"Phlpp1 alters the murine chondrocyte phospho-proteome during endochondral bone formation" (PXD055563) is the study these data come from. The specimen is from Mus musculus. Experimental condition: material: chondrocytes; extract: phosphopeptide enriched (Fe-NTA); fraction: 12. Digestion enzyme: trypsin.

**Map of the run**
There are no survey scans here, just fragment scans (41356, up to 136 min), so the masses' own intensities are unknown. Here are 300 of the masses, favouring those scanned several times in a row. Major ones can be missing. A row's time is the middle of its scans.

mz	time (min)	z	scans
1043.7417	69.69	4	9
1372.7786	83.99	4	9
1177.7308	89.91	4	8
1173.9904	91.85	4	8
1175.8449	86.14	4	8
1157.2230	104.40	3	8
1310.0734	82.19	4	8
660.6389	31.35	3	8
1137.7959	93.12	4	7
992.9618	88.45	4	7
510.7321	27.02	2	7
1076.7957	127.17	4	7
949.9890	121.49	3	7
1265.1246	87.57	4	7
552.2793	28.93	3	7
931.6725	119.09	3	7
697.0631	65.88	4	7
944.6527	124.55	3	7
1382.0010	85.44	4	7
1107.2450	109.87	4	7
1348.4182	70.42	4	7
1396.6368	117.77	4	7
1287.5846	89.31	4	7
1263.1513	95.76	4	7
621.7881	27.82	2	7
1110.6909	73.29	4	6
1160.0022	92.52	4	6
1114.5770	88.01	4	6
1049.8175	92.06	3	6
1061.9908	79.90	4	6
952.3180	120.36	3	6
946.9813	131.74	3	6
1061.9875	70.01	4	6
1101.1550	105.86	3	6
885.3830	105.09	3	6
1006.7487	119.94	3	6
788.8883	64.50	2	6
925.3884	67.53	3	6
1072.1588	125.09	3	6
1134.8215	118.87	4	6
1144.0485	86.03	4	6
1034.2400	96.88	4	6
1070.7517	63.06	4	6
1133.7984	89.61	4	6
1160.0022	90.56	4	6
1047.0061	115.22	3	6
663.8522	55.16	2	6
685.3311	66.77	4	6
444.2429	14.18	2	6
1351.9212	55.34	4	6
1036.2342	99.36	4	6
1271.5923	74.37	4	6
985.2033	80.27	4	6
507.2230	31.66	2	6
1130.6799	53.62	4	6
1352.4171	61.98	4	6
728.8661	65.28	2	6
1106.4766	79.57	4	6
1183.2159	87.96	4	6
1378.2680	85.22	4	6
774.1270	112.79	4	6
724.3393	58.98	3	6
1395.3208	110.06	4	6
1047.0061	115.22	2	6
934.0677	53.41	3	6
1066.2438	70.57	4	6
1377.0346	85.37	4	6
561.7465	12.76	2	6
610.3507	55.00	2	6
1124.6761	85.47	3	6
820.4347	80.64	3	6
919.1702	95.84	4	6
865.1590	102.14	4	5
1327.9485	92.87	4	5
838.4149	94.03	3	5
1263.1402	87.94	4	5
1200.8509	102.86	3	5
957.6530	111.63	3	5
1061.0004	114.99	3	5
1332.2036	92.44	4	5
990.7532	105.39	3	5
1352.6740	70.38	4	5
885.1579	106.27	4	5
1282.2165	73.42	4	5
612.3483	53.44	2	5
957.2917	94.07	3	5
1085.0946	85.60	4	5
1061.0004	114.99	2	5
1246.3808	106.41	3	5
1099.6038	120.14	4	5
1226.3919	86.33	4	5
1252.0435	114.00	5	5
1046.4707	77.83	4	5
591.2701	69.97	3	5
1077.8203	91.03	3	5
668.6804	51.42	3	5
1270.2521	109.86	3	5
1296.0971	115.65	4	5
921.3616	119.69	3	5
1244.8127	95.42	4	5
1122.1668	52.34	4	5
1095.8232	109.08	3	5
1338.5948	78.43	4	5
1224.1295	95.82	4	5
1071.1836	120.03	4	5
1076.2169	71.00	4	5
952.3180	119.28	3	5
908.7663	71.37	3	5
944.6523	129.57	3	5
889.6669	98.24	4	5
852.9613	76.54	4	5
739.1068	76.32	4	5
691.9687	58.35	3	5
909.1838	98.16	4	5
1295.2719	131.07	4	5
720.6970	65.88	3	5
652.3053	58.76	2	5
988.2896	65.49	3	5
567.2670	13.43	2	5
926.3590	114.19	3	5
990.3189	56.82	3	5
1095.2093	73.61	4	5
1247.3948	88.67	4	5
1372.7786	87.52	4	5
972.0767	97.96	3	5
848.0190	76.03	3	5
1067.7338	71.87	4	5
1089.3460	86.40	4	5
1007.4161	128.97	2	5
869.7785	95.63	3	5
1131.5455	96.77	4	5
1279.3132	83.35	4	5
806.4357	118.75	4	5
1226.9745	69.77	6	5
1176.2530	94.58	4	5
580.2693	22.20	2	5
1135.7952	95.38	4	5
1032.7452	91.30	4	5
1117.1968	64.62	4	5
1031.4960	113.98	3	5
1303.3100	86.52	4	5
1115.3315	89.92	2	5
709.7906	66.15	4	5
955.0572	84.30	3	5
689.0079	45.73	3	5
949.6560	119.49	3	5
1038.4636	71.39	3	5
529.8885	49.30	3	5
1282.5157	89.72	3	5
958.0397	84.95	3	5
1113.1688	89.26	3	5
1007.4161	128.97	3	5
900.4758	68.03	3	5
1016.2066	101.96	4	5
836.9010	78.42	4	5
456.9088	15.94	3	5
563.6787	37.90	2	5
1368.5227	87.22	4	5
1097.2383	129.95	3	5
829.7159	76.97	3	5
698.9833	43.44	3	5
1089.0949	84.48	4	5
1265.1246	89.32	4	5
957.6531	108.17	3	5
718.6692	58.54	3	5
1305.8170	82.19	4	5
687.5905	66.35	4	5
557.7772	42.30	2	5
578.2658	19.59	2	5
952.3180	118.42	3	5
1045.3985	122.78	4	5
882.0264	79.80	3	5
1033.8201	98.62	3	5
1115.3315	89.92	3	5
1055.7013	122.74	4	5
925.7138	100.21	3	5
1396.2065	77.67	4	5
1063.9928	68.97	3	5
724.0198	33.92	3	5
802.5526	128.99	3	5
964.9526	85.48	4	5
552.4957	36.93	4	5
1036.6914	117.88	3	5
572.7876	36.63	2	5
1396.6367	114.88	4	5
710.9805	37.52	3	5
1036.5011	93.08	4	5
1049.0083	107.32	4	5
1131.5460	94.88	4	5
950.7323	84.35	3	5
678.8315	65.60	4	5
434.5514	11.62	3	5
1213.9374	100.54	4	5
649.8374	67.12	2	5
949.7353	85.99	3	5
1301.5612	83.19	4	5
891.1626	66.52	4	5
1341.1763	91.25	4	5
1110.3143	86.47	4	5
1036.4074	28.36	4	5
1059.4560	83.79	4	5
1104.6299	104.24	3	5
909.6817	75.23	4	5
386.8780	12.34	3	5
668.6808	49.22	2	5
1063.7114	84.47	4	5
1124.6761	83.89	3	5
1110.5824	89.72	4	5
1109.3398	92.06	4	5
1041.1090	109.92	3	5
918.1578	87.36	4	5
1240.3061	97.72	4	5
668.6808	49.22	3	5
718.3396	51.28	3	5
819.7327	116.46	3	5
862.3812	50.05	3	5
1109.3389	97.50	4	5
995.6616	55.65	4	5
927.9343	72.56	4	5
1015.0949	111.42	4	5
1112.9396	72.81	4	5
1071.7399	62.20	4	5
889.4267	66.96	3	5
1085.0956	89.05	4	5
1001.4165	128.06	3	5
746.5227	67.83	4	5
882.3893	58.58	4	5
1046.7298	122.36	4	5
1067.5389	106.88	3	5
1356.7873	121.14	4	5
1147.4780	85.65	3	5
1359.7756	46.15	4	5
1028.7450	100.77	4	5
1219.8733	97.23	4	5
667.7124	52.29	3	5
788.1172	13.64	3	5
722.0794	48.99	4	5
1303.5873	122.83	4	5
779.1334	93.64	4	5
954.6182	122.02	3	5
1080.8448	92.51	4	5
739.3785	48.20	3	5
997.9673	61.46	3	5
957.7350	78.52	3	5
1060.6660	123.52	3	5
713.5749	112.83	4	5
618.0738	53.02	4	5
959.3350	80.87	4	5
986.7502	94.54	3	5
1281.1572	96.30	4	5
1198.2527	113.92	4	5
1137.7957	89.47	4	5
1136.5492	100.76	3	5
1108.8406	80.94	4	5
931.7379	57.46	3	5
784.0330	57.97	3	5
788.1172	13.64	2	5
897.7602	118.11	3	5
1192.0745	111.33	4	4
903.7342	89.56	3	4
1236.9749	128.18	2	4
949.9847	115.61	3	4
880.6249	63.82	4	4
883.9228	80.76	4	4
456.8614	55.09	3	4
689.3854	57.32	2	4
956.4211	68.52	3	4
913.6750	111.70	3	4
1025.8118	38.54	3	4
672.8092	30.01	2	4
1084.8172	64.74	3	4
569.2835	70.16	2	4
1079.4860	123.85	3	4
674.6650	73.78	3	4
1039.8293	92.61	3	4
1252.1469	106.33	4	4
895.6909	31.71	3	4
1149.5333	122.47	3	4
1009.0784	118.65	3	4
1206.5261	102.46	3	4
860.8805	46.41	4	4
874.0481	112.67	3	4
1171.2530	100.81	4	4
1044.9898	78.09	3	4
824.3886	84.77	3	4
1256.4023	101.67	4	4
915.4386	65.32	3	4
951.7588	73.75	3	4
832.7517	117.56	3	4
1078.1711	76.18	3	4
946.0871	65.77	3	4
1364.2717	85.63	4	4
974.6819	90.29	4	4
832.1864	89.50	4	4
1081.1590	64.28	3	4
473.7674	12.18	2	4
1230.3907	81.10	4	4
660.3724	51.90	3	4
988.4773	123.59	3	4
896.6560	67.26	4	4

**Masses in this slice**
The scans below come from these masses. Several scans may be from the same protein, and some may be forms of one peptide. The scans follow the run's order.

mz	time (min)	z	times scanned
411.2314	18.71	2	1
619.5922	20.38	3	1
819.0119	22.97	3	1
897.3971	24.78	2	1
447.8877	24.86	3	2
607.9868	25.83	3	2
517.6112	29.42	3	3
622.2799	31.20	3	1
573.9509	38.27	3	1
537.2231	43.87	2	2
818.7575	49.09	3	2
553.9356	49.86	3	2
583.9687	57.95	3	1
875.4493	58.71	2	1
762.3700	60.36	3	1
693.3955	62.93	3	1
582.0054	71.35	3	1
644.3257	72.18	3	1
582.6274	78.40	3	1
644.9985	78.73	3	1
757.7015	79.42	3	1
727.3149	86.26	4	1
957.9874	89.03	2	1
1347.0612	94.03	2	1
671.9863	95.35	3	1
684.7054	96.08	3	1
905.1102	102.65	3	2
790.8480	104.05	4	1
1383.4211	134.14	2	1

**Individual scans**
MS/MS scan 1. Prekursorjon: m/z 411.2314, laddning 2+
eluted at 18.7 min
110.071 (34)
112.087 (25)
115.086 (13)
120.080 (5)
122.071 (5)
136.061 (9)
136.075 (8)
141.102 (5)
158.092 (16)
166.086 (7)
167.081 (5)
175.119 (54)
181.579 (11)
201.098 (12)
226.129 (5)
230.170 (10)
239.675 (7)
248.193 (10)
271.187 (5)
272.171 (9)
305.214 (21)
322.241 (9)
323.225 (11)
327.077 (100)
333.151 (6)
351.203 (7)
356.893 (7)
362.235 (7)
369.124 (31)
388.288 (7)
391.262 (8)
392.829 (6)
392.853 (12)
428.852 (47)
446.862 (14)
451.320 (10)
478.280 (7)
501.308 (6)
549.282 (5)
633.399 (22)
Best match: (tmtpro)-GGGGGGR (prob. 85%)
Annotation: 175.12 y1 | 112.09 immonium R-17 | 305.21 cleaved tag | 158.09 y1-17 | 391.26 a2 | 362.24 b1

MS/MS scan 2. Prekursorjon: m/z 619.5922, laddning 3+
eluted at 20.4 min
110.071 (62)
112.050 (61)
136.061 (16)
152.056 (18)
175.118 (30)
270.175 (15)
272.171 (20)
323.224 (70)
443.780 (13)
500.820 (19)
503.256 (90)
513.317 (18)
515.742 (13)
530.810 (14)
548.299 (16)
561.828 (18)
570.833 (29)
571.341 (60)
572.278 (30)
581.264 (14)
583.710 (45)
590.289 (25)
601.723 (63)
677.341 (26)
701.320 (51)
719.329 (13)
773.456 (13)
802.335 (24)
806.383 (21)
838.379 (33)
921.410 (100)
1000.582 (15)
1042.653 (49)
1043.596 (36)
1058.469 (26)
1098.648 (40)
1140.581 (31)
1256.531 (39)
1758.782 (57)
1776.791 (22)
Best match: (tmtpro)-GEGEEDHES(ph)PSSGR (prob. 99%)
Annotation: 921.41 b6 | 503.26 y5 | 110.07 immonium H | 701.32 y7-98 | 1256.53 b9-98 | 838.38 y8-98 | 572.28 y6-98 | 175.12 y1 | 677.34 b4 | 1058.47 b7 | 806.38 b5 | 548.30 b3

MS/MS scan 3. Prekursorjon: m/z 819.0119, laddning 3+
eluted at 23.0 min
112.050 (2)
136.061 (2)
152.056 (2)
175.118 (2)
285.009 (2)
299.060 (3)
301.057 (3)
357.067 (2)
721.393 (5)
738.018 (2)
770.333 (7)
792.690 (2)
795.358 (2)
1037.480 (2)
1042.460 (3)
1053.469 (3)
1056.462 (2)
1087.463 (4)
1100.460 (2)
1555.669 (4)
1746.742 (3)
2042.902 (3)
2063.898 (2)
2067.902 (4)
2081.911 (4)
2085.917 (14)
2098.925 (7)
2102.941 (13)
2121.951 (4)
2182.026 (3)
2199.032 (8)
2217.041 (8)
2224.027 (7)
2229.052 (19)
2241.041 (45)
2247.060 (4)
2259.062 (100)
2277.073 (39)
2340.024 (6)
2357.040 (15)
Best match: (tmtpro)-S(ph)SSRGGS(ph)REYETGGGSSSSR (prob. 20%) / (tmtpro)-SS(ph)SRGGS(ph)REYETGGGSSSSR (prob. 10%) / (tmtpro)-SSS(ph)RGGS(ph)REYETGGGSSSSR (prob. 10%) / (tmtpro)-S(ph)S(ph)SRGGSREYETGGGSSSSR (prob. 5%)
The fragments leave the site open.
Annotation under the best match: 1555.67 y16-98 | 1087.46 y11 | 175.12 y1 | 795.36 y9

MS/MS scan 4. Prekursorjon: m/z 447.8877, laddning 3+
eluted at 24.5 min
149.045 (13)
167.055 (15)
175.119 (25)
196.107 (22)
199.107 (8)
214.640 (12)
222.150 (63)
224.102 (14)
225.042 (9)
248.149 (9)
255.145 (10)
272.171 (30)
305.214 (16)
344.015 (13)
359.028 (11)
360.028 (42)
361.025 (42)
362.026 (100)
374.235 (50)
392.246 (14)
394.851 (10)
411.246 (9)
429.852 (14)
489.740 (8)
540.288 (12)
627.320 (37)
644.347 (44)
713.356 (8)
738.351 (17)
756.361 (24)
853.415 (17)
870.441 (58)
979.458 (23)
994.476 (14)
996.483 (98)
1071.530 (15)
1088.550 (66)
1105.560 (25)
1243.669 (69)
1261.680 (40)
Best match: (tmtpro)-S(ph)PESERPR (prob. 99%)
Annotation: 870.44 y7 | 644.35 y5 | 627.32 y5-17 | 272.17 y2 | 175.12 y1 | 756.36 y6-17 | 853.42 y7-17 | 305.21 cleaved tag | 540.29 y4-17 | 214.64 y3^2 | 255.15 y2-17 | 411.25 y3-17

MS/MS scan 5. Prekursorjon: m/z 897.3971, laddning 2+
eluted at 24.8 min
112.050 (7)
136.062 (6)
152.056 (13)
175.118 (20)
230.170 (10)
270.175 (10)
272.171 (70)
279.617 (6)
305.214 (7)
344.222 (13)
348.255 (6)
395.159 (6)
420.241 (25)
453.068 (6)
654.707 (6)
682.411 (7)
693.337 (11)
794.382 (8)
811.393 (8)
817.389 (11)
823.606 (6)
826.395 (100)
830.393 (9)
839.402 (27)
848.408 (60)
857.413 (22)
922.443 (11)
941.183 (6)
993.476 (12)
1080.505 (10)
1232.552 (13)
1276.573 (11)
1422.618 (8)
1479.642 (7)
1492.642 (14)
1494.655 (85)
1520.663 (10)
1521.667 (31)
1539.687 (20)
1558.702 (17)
Best match: (tmtpro)-DSGETQASSSTS(ph)PR (prob. 80%) / (tmtpro)-DSGETQASSS(ph)TSPR (prob. 5%) / (tmtpro)-DSGETQASS(ph)STSPR (prob. 5%)
The fragments leave the site open.
Annotation under the best match: 272.17 y2 | 848.41 parent-98^2 | 420.24 b1 | 175.12 y1 | 993.48 b7 | 922.44 b6 | 1276.57 y13-98 | 693.34 b4 | 1080.51 b8 | 794.38 b5 | 305.21 cleaved tag

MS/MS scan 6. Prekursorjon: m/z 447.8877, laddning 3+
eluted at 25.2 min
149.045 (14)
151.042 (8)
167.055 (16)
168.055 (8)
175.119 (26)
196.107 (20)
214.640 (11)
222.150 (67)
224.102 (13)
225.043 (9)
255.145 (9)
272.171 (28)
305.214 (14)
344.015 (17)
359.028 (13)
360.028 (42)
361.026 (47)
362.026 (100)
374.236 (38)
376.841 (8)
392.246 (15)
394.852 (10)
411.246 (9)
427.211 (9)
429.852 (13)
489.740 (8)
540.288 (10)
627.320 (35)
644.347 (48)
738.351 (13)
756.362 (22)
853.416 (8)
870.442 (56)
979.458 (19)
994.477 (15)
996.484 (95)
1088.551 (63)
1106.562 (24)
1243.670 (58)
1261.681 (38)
Same precursor as scan 4. Recurring here: scan 4's y1, y2, y3^2, y5 and y7.
Best match: (tmtpro)-S(ph)PESERPR (prob. 99%)
Annotation: 870.44 y7 | 644.35 y5 | 627.32 y5-17 | 272.17 y2 | 175.12 y1 | 756.36 y6-17 | 305.21 cleaved tag | 214.64 y3^2 | 540.29 y4-17 | 427.21 y7-17^2 | 255.15 y2-17 | 411.25 y3-17 | 853.42 y7-17

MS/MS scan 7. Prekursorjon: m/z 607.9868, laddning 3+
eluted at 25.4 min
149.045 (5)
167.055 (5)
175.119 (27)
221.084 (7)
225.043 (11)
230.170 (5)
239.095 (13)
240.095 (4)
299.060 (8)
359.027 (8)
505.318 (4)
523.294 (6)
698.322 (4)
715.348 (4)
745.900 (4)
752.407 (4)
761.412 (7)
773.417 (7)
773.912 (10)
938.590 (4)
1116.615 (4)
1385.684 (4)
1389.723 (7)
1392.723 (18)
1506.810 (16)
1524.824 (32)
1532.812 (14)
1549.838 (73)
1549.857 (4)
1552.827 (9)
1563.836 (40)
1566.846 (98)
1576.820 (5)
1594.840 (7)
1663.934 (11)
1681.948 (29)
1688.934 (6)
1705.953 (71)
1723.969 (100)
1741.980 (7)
Best match: (tmtpro)-K(tmtpro)NSAS(ph)AERDR (prob. 90%)
Annotation: 175.12 y1 | 1532.81 b8 | 505.32 b4^2 | 1549.86 b9-98 | 715.35 y6-98 | 938.59 b3

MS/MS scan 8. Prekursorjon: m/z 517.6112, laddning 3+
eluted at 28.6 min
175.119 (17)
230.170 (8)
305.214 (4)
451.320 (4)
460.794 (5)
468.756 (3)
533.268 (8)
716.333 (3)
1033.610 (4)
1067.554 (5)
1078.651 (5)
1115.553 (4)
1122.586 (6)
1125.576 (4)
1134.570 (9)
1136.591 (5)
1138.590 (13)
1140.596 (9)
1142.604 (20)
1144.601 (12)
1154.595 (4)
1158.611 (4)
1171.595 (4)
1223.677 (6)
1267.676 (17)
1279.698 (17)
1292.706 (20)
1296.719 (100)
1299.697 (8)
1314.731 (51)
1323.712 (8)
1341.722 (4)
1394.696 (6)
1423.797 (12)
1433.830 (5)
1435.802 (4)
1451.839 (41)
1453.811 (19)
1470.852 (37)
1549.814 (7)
Best match: (tmtpro)-K(tmtpro)NS(ph)ASAER (prob. 90%)
Annotation: 175.12 y1 | 533.27 y5 | 460.79 b3-98^2 | 1078.65 b5-98 | 1158.61 b5-18 | 305.21 cleaved tag | 716.33 y7-98

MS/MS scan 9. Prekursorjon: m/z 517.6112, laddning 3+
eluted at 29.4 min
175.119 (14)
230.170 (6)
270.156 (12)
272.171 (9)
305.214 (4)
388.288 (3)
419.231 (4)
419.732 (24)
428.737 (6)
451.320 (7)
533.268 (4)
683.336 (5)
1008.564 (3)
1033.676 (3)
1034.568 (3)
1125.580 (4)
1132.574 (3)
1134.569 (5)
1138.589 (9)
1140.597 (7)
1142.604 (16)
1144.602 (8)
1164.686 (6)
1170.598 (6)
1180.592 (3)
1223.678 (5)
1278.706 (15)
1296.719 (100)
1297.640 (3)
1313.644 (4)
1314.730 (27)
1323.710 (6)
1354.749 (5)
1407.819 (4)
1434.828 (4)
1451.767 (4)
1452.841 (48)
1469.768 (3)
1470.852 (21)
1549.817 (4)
Best match: (tmtpro)-K(tmtpro)NS(ph)ASAER (prob. 85%)
Annotation: 1278.71 b7-98 | 175.12 y1 | 305.21 cleaved tag | 533.27 y5

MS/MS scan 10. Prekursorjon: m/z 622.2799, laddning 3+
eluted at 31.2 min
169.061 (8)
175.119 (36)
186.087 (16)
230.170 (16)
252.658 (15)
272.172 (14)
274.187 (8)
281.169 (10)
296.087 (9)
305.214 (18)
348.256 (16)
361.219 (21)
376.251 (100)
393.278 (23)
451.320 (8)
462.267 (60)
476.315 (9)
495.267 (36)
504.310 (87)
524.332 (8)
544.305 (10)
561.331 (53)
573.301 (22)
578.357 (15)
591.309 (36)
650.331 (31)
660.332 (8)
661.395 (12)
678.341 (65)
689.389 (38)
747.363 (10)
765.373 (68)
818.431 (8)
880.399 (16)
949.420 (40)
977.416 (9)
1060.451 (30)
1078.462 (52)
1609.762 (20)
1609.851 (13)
Best match: (tmtpro)-AQGQES(ph)DSSETSVR (prob. 99%)
Annotation: 376.25 b1 | 504.31 b2 | 765.37 y7 | 678.34 y6 | 462.27 y4 | 561.33 b3 | 1078.46 y10-98 | 949.42 y9-98 | 689.39 b4 | 591.31 y5 | 175.12 y1 | 573.30 y5-18 | 361.22 y3 | 305.21 cleaved tag | 880.40 y8 | 348.26 a1 | 186.09 int(QG) | 661.40 a4 | 747.36 y7-18 | 544.31 b3-17 | 476.32 a2 | 660.33 y6-18 | 818.43 b5 | 274.19 y2

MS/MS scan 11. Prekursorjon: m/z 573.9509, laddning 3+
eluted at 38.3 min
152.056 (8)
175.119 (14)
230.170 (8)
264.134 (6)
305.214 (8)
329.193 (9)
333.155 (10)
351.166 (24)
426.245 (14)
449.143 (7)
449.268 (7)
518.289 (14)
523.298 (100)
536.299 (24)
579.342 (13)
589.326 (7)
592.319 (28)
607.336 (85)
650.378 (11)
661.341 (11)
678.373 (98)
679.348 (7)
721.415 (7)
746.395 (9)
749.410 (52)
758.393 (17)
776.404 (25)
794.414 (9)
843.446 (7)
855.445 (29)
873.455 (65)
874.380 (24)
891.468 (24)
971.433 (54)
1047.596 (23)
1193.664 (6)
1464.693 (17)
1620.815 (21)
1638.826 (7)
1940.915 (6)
Best match: (tmtpro)-GSSAAAPPSS(ph)PPPGR (prob. 98%)
Annotation: 523.30 y5 | 678.37 b5 | 607.34 b4 | 873.46 y9-98 | 971.43 y9 | 749.41 b6 | 592.32 y6-98 | 776.40 y8-98 | 874.38 y8 | 536.30 b3 | 426.25 y4 | 518.29 b3-18 | 175.12 y1 | 579.34 a4 | 650.38 a5 | 329.19 y3 | 305.21 cleaved tag | 721.42 a6 | 589.33 b4-18 | 449.14 int(PPSS(ph)) | 449.27 b2 | 679.35 y7-98

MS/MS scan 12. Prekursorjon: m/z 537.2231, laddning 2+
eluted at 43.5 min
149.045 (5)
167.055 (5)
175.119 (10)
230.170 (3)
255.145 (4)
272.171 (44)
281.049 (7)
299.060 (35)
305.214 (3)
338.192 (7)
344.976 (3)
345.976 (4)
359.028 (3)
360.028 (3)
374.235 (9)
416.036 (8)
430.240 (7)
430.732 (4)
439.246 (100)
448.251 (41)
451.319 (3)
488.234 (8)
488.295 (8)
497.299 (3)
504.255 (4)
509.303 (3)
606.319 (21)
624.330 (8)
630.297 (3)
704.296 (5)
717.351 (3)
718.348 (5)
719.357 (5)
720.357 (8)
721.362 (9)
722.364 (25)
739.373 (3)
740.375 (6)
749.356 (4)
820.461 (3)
Best match: unassigned

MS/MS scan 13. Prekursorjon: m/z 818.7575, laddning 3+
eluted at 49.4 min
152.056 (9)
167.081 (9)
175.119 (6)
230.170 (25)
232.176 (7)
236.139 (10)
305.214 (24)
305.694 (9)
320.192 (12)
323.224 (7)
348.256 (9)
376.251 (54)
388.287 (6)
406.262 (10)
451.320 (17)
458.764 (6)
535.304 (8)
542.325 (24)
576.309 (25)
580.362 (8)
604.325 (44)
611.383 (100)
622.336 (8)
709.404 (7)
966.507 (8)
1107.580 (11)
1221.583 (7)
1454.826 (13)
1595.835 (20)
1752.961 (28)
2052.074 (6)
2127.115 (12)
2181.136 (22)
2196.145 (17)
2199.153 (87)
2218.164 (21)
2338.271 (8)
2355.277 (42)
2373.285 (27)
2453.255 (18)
Best match: (tmtpro)-TES(ph)PAEGK(tmtpro)EQEEK(tmtpro) (prob. 99%)
Annotation: 604.33 b3-98 | 1752.96 y10 | 305.21 cleaved tag | 451.32 y1 | 406.26 b1 | 535.30 b2 | 580.36 y2 | 966.51 y5 | 709.40 y3

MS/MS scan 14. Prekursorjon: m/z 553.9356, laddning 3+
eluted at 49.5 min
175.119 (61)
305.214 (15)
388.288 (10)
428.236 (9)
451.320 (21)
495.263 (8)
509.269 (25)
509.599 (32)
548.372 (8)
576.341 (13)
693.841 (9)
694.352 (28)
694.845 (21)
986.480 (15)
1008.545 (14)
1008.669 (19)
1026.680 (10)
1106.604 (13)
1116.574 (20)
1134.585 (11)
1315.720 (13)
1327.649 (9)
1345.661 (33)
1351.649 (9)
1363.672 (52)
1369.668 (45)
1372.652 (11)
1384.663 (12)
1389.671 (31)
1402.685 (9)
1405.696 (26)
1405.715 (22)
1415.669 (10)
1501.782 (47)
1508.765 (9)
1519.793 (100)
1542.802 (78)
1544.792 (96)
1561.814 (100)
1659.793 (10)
Best match: (tmtpro)-RDGWS(ph)LDRDR (prob. 90%)
Annotation: 175.12 y1 | 694.35 b9-98^2 | 1116.57 b7-98 | 305.21 cleaved tag | 986.48 y8-98 | 576.34 b2 | 1659.79 parent | 428.24 y3-18

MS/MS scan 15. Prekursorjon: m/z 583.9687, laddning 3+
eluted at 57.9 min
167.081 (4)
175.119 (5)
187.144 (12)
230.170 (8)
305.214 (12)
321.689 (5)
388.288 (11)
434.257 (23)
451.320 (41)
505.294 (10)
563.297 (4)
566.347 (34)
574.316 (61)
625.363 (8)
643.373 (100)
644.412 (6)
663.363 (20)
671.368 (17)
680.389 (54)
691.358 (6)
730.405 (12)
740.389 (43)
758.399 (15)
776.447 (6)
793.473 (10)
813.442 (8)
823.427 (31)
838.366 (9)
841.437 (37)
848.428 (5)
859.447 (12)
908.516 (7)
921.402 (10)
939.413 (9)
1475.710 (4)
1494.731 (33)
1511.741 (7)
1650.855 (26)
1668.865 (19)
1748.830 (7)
Best match: (tmtpro)-EAS(ph)PSTLNDK(tmtpro) (prob. 99%)
Annotation: 574.32 b3-98 | 680.39 y3 | 451.32 y1 | 566.35 y2 | 434.26 b1 | 663.36 y3-17 | 671.37 b4-98 | 758.40 b5-98 | 305.21 cleaved tag | 859.45 b6-98 | 505.29 b2 | 793.47 y4 | 939.41 b6-18 | 838.37 b5-18 | 776.45 y4-17

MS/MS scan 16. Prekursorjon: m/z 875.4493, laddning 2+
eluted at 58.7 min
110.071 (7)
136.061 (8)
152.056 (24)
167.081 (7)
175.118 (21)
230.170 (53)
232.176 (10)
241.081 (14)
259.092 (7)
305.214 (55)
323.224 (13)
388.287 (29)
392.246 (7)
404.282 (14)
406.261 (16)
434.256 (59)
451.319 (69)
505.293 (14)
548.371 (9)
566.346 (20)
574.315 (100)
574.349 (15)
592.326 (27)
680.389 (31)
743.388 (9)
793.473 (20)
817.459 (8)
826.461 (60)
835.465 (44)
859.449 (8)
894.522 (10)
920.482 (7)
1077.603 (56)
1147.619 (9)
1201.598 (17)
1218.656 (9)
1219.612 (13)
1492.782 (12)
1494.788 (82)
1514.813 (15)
Same neutral mass as scan 15, at another charge. The peaks in common include that scan's b1, b2, y1, y2, y3 and y4.
Best match: (tmtpro)-EAS(ph)PSTLNDK(tmtpro) (prob. 85%) / (tmtpro)-EASPS(ph)TLNDK(tmtpro) (prob. 15%)
The fragments leave the site open.
Annotation under the best match: 574.32 b3-98 | 451.32 y1 | 826.46 parent-98^2 | 434.26 b1 | 305.21 cleaved tag | 680.39 y3 | 566.35 y2 | 793.47 y4 | 1201.60 b9-98 | 406.26 a1 | 505.29 b2 | 894.52 y5 | 1147.62 y8-98 | 1218.66 y9-98 | 859.45 b6-98

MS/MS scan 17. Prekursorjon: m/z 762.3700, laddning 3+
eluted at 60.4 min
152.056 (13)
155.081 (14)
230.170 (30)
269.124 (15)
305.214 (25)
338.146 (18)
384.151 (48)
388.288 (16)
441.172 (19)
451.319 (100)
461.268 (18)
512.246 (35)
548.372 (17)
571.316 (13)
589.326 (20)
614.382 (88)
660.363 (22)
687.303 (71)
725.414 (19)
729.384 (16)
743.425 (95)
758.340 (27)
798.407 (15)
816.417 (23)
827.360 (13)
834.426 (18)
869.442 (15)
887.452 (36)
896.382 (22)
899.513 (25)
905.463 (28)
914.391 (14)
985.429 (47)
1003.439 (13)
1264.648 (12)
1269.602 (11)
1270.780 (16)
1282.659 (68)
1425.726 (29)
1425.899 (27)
Best match: (tmtpro)-SS(ph)GAASSAPGGGDGVEYK(tmtpro) (prob. 65%) / (tmtpro)-S(ph)SGAASSAPGGGDGVEYK(tmtpro) (prob. 30%)
The fragments leave the site open.
Annotation under the best match: 451.32 y1 | 743.43 y3 | 614.38 y2 | 687.30 b4 | 1282.66 y10 | 384.15 int(PGGGD) | 985.43 b8-18 | 905.46 b8-98 | 758.34 b5 | 899.51 y5 | 305.21 cleaved tag | 660.36 b5-98 | 589.33 b4-98 | 725.41 y3-18 | 441.17 int(PGGGDG) | 834.43 b7-98 | 461.27 b2-98 | 269.12 int(PGGG) | 155.08 int(PG) | 914.39 b7-18 | 827.36 b6-18 | 1003.44 b8 | 1264.65 y10-18

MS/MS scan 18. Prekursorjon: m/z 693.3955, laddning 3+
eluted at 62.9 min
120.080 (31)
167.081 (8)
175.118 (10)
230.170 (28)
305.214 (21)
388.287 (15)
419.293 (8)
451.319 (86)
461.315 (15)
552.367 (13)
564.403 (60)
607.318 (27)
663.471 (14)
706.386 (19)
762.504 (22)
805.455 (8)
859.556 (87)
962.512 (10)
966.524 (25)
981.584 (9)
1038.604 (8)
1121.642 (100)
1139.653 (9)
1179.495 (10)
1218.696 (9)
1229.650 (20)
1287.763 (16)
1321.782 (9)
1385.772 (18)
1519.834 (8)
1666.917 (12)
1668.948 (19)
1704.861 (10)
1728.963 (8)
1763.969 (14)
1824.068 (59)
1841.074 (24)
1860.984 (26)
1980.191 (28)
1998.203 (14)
Best match: (tmtpro)-DK(tmtpro)EGT(ph)PPLTK(tmtpro) (prob. 99%)
Annotation: 1121.64 b5-98 | 859.56 y5 | 451.32 y1 | 762.50 y4 | 305.21 cleaved tag | 552.37 y2 | 981.58 b3 | 1218.70 b6-98 | 1038.60 b4

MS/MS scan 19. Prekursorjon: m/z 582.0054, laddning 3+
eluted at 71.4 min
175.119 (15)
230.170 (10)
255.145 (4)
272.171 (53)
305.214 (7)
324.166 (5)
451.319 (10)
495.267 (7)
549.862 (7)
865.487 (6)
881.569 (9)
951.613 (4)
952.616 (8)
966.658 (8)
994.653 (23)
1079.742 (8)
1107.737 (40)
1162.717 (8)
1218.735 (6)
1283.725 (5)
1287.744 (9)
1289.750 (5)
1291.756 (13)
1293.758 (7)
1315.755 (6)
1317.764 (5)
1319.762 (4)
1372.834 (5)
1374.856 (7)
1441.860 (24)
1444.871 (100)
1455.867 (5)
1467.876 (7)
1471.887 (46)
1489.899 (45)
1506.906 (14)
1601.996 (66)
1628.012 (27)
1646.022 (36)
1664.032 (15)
Best match: (tmtpro)-K(tmtpro)GSLLPTS(ph)PR (prob. 90%) / (tmtpro)-K(tmtpro)GSLLPT(ph)SPR (prob. 10%)
The fragments leave the site open.
Annotation under the best match: 272.17 y2 | 1107.74 b5 | 994.65 b4 | 175.12 y1 | 881.57 b3 | 966.66 a4 | 1079.74 a5 | 1374.86 b8-98 | 305.21 cleaved tag | 255.15 y2-17

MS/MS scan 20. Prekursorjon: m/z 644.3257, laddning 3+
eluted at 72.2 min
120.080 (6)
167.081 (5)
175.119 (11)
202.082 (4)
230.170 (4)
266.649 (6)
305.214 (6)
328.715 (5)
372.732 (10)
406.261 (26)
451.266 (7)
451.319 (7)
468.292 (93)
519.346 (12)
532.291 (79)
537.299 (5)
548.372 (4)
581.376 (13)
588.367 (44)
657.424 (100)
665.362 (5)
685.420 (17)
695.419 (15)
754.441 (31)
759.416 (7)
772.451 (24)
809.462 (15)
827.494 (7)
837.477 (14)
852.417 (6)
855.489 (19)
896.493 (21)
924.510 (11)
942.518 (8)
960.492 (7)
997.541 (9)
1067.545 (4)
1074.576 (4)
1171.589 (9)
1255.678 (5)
Best match: (tmtpro)-TIS(ph)PSTSNNIPLM(ox)R (prob. 98%)
Annotation: 468.29 y4-64 | 532.29 y4 | 588.37 b3-98 | 406.26 b1 | 772.45 b5-98 | 896.49 y8-64 | 685.42 b4-98 | 695.42 y6-64 | 809.46 y7-64 | 581.38 y5-64 | 519.35 b2 | 175.12 y1 | 997.54 y9-64 | 960.49 y8 | 759.42 y6 | 305.21 cleaved tag | 852.42 b5-18 | 266.65 y4^2 | 1074.58 b8-98

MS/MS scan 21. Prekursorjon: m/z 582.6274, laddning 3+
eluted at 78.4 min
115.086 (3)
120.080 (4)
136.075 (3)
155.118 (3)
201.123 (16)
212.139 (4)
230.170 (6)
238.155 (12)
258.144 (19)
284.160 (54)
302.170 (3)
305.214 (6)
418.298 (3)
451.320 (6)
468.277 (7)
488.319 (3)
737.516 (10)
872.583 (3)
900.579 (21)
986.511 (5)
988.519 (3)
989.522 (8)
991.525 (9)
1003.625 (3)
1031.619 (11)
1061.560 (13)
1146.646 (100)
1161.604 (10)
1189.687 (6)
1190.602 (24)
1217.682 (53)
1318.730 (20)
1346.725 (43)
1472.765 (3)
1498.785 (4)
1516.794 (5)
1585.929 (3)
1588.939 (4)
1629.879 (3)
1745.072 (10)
Best match: (tmtpro)-K(tmtpro)YMDAETS(ph)L (prob. 95%)
Annotation: 1146.65 b4 | 1217.68 b5 | 1346.73 b6 | 900.58 b2 | 1318.73 a6 | 201.12 y2-98 | 1031.62 b3 | 737.52 b1 | 305.21 cleaved tag | 1189.69 a5 | 1516.79 b8-98 | 872.58 a2 | 1003.63 a3 | 302.17 y3-98 | 136.08 immonium Y

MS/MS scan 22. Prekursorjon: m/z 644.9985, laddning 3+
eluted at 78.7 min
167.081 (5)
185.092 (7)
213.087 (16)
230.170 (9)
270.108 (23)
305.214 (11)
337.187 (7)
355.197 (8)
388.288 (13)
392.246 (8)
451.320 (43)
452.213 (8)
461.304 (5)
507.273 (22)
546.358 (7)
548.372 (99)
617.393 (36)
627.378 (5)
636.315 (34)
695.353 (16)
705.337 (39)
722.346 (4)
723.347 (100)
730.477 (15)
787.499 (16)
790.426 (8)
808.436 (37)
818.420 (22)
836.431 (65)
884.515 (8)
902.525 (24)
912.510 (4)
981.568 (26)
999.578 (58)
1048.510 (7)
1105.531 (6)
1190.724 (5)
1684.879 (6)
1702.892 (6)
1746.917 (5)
Best match: (tmtpro)-SDESLPDGLS(ph)PK(tmtpro) (prob. 99%)
Annotation: 723.35 b4 | 548.37 y2 | 836.43 b5 | 999.58 y7-98 | 451.32 y1 | 705.34 b4-18 | 808.44 a5 | 617.39 y3-98 | 636.32 b3 | 902.53 y6-98 | 270.11 int(PDG) | 507.27 b2 | 818.42 b5-18 | 213.09 int(PD) | 787.50 y5-98 | 695.35 a4 | 730.48 y4-98 | 305.21 cleaved tag | 392.25 b1 | 1048.51 b7 | 185.09 int(PD-28) | 1105.53 b8

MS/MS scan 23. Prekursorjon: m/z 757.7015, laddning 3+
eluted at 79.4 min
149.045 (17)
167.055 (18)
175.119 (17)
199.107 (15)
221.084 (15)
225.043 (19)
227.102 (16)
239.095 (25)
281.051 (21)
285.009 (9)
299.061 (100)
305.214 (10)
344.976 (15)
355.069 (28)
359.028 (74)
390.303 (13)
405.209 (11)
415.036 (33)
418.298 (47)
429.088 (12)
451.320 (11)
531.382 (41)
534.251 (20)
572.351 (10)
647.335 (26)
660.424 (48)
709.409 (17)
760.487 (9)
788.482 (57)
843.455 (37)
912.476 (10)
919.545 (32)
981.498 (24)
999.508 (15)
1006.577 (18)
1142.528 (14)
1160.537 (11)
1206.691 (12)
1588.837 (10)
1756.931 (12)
Best match: (tmtpro)-IIEQPEC(cam)SS(ph)PVIETER (prob. 95%)
Annotation: 788.48 b4 | 660.42 b3 | 418.30 b1 | 531.38 b2 | 843.46 y7 | 647.34 y5 | 534.25 y4 | 175.12 y1 | 999.51 y9-98 | 390.30 a1 | 405.21 y3 | 912.48 y8-98 | 305.21 cleaved tag | 760.49 a4

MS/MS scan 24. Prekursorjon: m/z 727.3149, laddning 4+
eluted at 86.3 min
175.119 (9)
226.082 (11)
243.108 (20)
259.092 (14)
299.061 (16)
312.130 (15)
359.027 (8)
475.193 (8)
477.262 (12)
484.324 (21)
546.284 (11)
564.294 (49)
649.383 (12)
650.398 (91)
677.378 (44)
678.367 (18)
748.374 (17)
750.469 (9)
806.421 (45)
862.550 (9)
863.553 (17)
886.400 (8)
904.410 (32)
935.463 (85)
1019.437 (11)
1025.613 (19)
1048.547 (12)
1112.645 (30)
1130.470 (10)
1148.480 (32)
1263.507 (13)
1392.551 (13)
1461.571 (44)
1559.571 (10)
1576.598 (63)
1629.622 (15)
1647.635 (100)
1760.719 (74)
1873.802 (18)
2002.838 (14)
Best match: (tmtpro)-GDSIEEILADS(ph)EDEDEEEERGR (prob. 99%)
Annotation: 1647.64 y14-98 | 935.46 b6 | 1760.72 y15-98 | 1576.60 y13-98 | 564.29 b3 | 806.42 b5 | 1461.57 y12-98 | 677.38 b4 | 904.41 y7 | 1148.48 y9 | 1873.80 y16-98 | 259.09 int(EE) | 2002.84 b15 | 1263.51 y10 | 1392.55 y11 | 477.26 b2 | 649.38 a4 | 1048.55 b7 | 1019.44 y8 | 546.28 b3-18 | 1130.47 y9-18 | 175.12 y1 | 886.40 y7-18

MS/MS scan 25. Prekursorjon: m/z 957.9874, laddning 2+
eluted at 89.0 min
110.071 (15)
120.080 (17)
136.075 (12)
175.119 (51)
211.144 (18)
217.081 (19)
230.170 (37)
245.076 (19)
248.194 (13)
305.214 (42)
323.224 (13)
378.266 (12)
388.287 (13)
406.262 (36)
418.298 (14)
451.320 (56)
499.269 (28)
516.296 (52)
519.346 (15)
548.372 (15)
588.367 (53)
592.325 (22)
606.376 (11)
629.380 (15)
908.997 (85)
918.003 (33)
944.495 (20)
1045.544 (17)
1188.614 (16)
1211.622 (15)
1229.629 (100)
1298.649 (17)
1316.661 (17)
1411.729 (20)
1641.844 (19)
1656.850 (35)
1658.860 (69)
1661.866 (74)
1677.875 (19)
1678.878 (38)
Relative to scan 20, the neutral mass is about 16.00 Da lighter. Shared peaks include that scan's b1, b2 and y1. Moved by the same mass: that scan's y4 to 516.30, y8 to 944.50.
Best match: (tmtpro)-TIS(ph)PSTSNNIPLMR (prob. 65%) / (tmtpro)-TISPS(ph)TSNNIPLMR (prob. 30%)
The fragments leave the site open.
Annotation under the best match: 1229.63 y11 | 909.00 parent-98^2 | 588.37 b3-98 | 516.30 y4 | 175.12 y1 | 305.21 cleaved tag | 406.26 b1 | 499.27 y4-17 | 1411.73 y13-98 | 944.50 y8 | 211.14 int(IP) | 1045.54 y9 | 1298.65 y12-98 | 1188.61 b9-98 | 629.38 y5 | 1211.62 y11-18 | 519.35 b2 | 378.27 a1

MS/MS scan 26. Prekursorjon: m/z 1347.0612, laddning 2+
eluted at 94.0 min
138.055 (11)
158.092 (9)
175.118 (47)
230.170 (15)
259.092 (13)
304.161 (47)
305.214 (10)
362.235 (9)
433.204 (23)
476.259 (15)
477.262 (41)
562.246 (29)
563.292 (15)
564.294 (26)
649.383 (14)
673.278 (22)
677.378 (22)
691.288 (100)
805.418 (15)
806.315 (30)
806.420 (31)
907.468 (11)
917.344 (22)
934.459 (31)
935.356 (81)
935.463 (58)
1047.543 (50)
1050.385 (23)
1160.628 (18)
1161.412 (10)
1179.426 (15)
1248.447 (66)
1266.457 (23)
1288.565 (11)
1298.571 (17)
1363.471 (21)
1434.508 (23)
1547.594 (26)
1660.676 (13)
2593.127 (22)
Against scan 24, this peptide measures about 213.12 Da lighter. Recurring here: that scan's b2, b3, b4, b5, b6 and y1. Shifted by that mass: that scan's y7 to 691.29 (y5 here), y8 to 806.32 (y6 here), y9 to 935.36 (y7 here), y10 to 1050.39 (y8 here), y11 to 1179.43 (y9 here).
Best match: (tmtpro)-GDSIEEILADS(ph)EDEDEEEER (prob. 99%)
Annotation: 691.29 y5 | 935.36 y7 | 1248.45 y10-98 | 935.46 b6 | 304.16 y2 | 175.12 y1 | 477.26 b2 | 806.42 b5 | 806.32 y6 | 562.25 y4 | 564.29 b3 | 1547.59 y13-98 | 1434.51 y12-98 | 433.20 y3 | 1050.39 y8 | 917.34 y7-18 | 673.28 y5-18 | 677.38 b4 | 1363.47 y11-98 | 1179.43 y9 | 649.38 a4 | 1660.68 y14-98 | 259.09 int(EE) | 907.47 a6 | 305.21 cleaved tag | 1161.41 y9-18 | 158.09 y1-17 | 362.24 b1

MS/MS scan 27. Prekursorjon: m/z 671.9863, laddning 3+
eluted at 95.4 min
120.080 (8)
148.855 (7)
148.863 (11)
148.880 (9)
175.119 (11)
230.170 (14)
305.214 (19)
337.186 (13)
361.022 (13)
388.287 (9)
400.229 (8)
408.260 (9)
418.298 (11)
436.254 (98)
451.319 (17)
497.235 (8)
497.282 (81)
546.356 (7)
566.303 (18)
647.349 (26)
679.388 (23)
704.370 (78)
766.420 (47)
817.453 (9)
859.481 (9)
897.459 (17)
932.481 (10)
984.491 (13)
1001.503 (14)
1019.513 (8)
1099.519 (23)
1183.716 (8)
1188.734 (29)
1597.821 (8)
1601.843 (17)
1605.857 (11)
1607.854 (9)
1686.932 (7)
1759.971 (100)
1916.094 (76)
Best match: (tmtpro)-MPNGLDSMSLS(ph)PPGAR (prob. 99%)
Annotation: 436.25 b1 | 497.28 y5 | 704.37 b4 | 766.42 y8-98 | 647.35 b3 | 1099.52 y11-98 | 679.39 y7-98 | 305.21 cleaved tag | 566.30 y6-98 | 897.46 y9-98 | 1001.50 b7-18 | 984.49 y10-98 | 175.12 y1 | 932.48 b6 | 817.45 b5 | 408.26 a1 | 497.24 int(PNGLD) | 1019.51 b7 | 400.23 y4

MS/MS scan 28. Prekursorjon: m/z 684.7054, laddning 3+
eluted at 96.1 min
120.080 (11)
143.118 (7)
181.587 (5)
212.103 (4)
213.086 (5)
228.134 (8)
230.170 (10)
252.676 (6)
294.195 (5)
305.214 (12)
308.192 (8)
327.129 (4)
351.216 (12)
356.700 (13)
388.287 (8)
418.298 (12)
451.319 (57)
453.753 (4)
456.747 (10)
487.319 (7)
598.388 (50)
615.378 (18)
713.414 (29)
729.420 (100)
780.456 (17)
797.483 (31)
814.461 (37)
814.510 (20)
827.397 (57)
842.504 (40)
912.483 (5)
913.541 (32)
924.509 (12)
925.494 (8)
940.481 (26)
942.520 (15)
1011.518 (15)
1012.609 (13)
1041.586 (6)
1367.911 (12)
Best match: (tmtpro)-LS(ph)QNIAVQTDFK(tmtpro) (prob. 99%)
Annotation: 729.42 b4-98 | 451.32 y1 | 827.40 b4 | 598.39 y2 | 842.50 b5-98 | 814.46 y4 | 913.54 b6-98 | 713.41 y3 | 940.48 b5 | 615.38 b3-98 | 1011.52 b6 | 942.52 y5 | 1012.61 b7-98 | 418.30 b1 | 305.21 cleaved tag | 924.51 y5-18 | 120.08 immonium F | 925.49 y5-17 | 228.13 int(NI) | 487.32 b2-98 | 1041.59 y6 | 912.48 a5

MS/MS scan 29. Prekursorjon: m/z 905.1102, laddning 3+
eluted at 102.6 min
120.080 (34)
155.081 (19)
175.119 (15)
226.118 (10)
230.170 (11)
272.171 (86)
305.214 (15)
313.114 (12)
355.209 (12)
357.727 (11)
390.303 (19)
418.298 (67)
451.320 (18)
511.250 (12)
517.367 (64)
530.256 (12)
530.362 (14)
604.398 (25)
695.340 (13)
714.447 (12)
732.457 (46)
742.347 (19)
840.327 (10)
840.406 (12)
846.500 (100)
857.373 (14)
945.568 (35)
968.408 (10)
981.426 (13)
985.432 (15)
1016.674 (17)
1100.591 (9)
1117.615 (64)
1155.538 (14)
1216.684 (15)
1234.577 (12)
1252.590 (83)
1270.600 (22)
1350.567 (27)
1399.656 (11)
Best match: (tmtpro)-IVSQNVGDVFPGIQDSGQDT(ph)PR (prob. 95%)
Annotation: 846.50 b5 | 272.17 y2 | 1252.59 y12-98 | 418.30 b1 | 517.37 b2 | 1117.62 b8 | 732.46 b4 | 945.57 b6 | 120.08 immonium F | 1350.57 y12 | 604.40 b3 | 155.08 int(PG) | 390.30 a1 | 742.35 y7-98 | 305.21 cleaved tag | 175.12 y1 | 1216.68 b9 | 985.43 y9-98 | 857.37 y8-98 | 1155.54 y11-98 | 714.45 b4-18 | 355.21 y3-98 | 511.25 int(PGIQD) | 1399.66 y13-98 | 840.33 y7 | 1100.59 b8-17

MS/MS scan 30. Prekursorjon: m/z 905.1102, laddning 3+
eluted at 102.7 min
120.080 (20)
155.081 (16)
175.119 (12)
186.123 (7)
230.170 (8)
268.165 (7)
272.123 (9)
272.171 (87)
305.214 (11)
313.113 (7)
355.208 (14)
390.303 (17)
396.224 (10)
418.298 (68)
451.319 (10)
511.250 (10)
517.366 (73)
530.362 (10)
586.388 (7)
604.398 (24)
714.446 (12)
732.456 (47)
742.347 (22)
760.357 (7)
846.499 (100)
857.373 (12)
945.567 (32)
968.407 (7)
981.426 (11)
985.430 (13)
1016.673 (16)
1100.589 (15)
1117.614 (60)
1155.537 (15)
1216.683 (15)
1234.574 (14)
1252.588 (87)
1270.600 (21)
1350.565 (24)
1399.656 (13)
Same precursor as scan 29 and at about the same time. The peaks in common include that scan's b4, b5, b6, b8, b9, y1, y2 and y12.
Best match: (tmtpro)-IVSQNVGDVFPGIQDSGQDT(ph)PR (prob. 98%)
Annotation: 846.50 b5 | 272.17 y2 | 1252.59 y12-98 | 517.37 b2 | 418.30 b1 | 1117.61 b8 | 732.46 b4 | 945.57 b6 | 604.40 b3 | 1350.57 y12 | 742.35 y7-98 | 120.08 immonium F | 390.30 a1 | 155.08 int(PG) | 1216.68 b9 | 1155.54 y11-98 | 1100.59 b8-17 | 355.21 y3-98 | 985.43 y9-98 | 1399.66 y13-98 | 857.37 y8-98 | 714.45 b4-18 | 175.12 y1 | 305.21 cleaved tag | 396.22 int(PGIQ) | 511.25 int(PGIQD) | 272.12 int(VGD) | 586.39 b3-18 | 268.17 int(PGI)

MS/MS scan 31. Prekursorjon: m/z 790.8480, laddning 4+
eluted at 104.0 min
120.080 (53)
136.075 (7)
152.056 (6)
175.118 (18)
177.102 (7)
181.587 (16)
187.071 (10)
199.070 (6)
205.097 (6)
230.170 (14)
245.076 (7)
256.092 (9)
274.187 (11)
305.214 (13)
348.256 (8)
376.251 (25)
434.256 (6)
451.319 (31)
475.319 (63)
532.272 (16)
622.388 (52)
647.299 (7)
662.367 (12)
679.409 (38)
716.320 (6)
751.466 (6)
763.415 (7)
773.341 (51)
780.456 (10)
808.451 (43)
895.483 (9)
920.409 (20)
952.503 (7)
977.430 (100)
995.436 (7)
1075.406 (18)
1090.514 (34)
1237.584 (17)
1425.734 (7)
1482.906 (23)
Best match: (tmtpro)-AVFGESGGGGGSGEDEQFLGFGS(ph)DEEVR (prob. 99%)
Annotation: 977.43 y9-98 | 475.32 b2 | 120.08 immonium F | 622.39 b3 | 773.34 y7-98 | 808.45 b5 | 679.41 b4 | 1090.51 y10-98 | 376.25 b1 | 920.41 y8-98 | 1075.41 y9 | 175.12 y1 | 1237.58 y11-98 | 532.27 y4 | 305.21 cleaved tag | 274.19 y2 | 780.46 a5 | 187.07 int(GE) | 895.48 b6 | 348.26 a1 | 177.10 int(FG-28) | 245.08 int(ED) | 647.30 y5 | 952.50 b7 | 205.10 int(FG) | 716.32 y6-98

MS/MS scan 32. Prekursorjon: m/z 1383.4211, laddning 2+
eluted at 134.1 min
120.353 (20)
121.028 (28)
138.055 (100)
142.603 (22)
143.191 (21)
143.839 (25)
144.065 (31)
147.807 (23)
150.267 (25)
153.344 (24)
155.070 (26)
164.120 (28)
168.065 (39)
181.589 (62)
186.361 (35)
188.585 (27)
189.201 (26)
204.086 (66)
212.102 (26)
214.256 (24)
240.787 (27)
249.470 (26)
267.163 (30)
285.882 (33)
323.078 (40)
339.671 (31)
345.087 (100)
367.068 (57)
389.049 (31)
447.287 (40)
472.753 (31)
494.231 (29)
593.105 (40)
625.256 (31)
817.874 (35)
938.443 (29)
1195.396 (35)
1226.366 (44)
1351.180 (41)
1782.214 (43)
Best match: not identified

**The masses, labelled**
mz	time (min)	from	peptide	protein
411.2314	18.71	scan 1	(tmtpro)-GGGGGGR	Kmt2a (or a close relative)
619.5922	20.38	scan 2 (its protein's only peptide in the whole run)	(tmtpro)-GEGEEDHES(ph)PSSGR	Rnf146 (rests on one peptide)
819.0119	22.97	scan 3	(tmtpro)-S(ph)SSRGGS(ph)REYETGGGSSSSR (only a guess)	Rbm15, if the peptide is right
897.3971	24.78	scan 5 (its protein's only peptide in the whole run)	(tmtpro)-DSGETQASSSTS(ph)PR (site uncertain)	Nhej1 (rests on one peptide)
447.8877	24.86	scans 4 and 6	(tmtpro)-S(ph)PESERPR	Rbm15
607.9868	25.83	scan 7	(tmtpro)-K(tmtpro)NSAS(ph)AERDR	Rbm15
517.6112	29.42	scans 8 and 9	(tmtpro)-K(tmtpro)NS(ph)ASAER	Rbm15
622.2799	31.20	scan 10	(tmtpro)-AQGQES(ph)DSSETSVR	Kmt2a
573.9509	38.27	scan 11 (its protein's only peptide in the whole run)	(tmtpro)-GSSAAAPPSS(ph)PPPGR	Stk32c (rests on one peptide)
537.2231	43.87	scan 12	unlabelled	-
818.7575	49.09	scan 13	(tmtpro)-TES(ph)PAEGK(tmtpro)EQEEK(tmtpro)	Matr3
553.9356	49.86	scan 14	(tmtpro)-RDGWS(ph)LDRDR	Rbm15
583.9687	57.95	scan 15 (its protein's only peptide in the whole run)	(tmtpro)-EAS(ph)PSTLNDK(tmtpro)	Atxn1 (rests on one peptide)
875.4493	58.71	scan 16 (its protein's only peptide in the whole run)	(tmtpro)-EAS(ph)PSTLNDK(tmtpro) (site uncertain)	Atxn1 (rests on one peptide)
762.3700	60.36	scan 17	(tmtpro)-SS(ph)GAASSAPGGGDGVEYK(tmtpro) (site uncertain)	Rbm15
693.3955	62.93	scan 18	(tmtpro)-DK(tmtpro)EGT(ph)PPLTK(tmtpro)	Kmt2a
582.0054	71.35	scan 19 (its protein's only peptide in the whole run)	(tmtpro)-K(tmtpro)GSLLPTS(ph)PR (site uncertain)	Brd8 (rests on one peptide)
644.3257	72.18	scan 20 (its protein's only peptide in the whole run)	(tmtpro)-TIS(ph)PSTSNNIPLM(ox)R	Prkd1 (or a close relative) (rests on one peptide)
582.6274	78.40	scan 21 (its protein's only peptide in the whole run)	(tmtpro)-K(tmtpro)YMDAETS(ph)L	Slc4a7 (rests on one peptide)
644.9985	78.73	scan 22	(tmtpro)-SDESLPDGLS(ph)PK(tmtpro)	Rnf214
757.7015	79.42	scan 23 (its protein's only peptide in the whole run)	(tmtpro)-IIEQPEC(cam)SS(ph)PVIETER	Ap4e1 (rests on one peptide)
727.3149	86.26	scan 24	(tmtpro)-GDSIEEILADS(ph)EDEDEEEERGR	Rrp12
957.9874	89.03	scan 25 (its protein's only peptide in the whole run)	(tmtpro)-TIS(ph)PSTSNNIPLMR (site uncertain)	Prkd1 (or a close relative) (rests on one peptide)
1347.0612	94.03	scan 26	(tmtpro)-GDSIEEILADS(ph)EDEDEEEER	Rrp12
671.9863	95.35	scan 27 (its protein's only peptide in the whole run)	(tmtpro)-MPNGLDSMSLS(ph)PPGAR	Ino80d (rests on one peptide)
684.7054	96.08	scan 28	(tmtpro)-LS(ph)QNIAVQTDFK(tmtpro)	Rnf214
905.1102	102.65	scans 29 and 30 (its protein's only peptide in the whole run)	(tmtpro)-IVSQNVGDVFPGIQDSGQDT(ph)PR	Zbtb20 (rests on one peptide)
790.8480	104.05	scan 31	(tmtpro)-AVFGESGGGGGSGEDEQFLGFGS(ph)DEEVR	Kmt2a
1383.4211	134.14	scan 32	unlabelled	-

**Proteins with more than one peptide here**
- Scans 1, 10, 18 and 31: 4 peptides of Histone-lysine N-methyltransferase 2A (Kmt2a, P55200). These scans cover residues 18-24, 129-156, 331-340 and 1048-1061 of its 3966 residues. 1 of the peptides could also come from a close relative.
- Scans 4, 6, 7, 8, 9, 14 and 17: 5 peptides of RNA-binding protein 15 (Rbm15, Q0VBL3). These scans cover residues 152-169, 617-626, 655-662 and 721-730 of its 962 residues. Scan 3 may belong here too.
- Scans 22 and 28: 2 peptides of RING finger protein 214 (Rnf214, Q8BFU3). These scans cover residues 27-38 and 199-210 of its 668 residues.
- Scans 24 and 26: 2 peptides of RRP12-like protein (Rrp12, Q6P5B0). These scans cover residues 1071-1092 of its 1295 residues.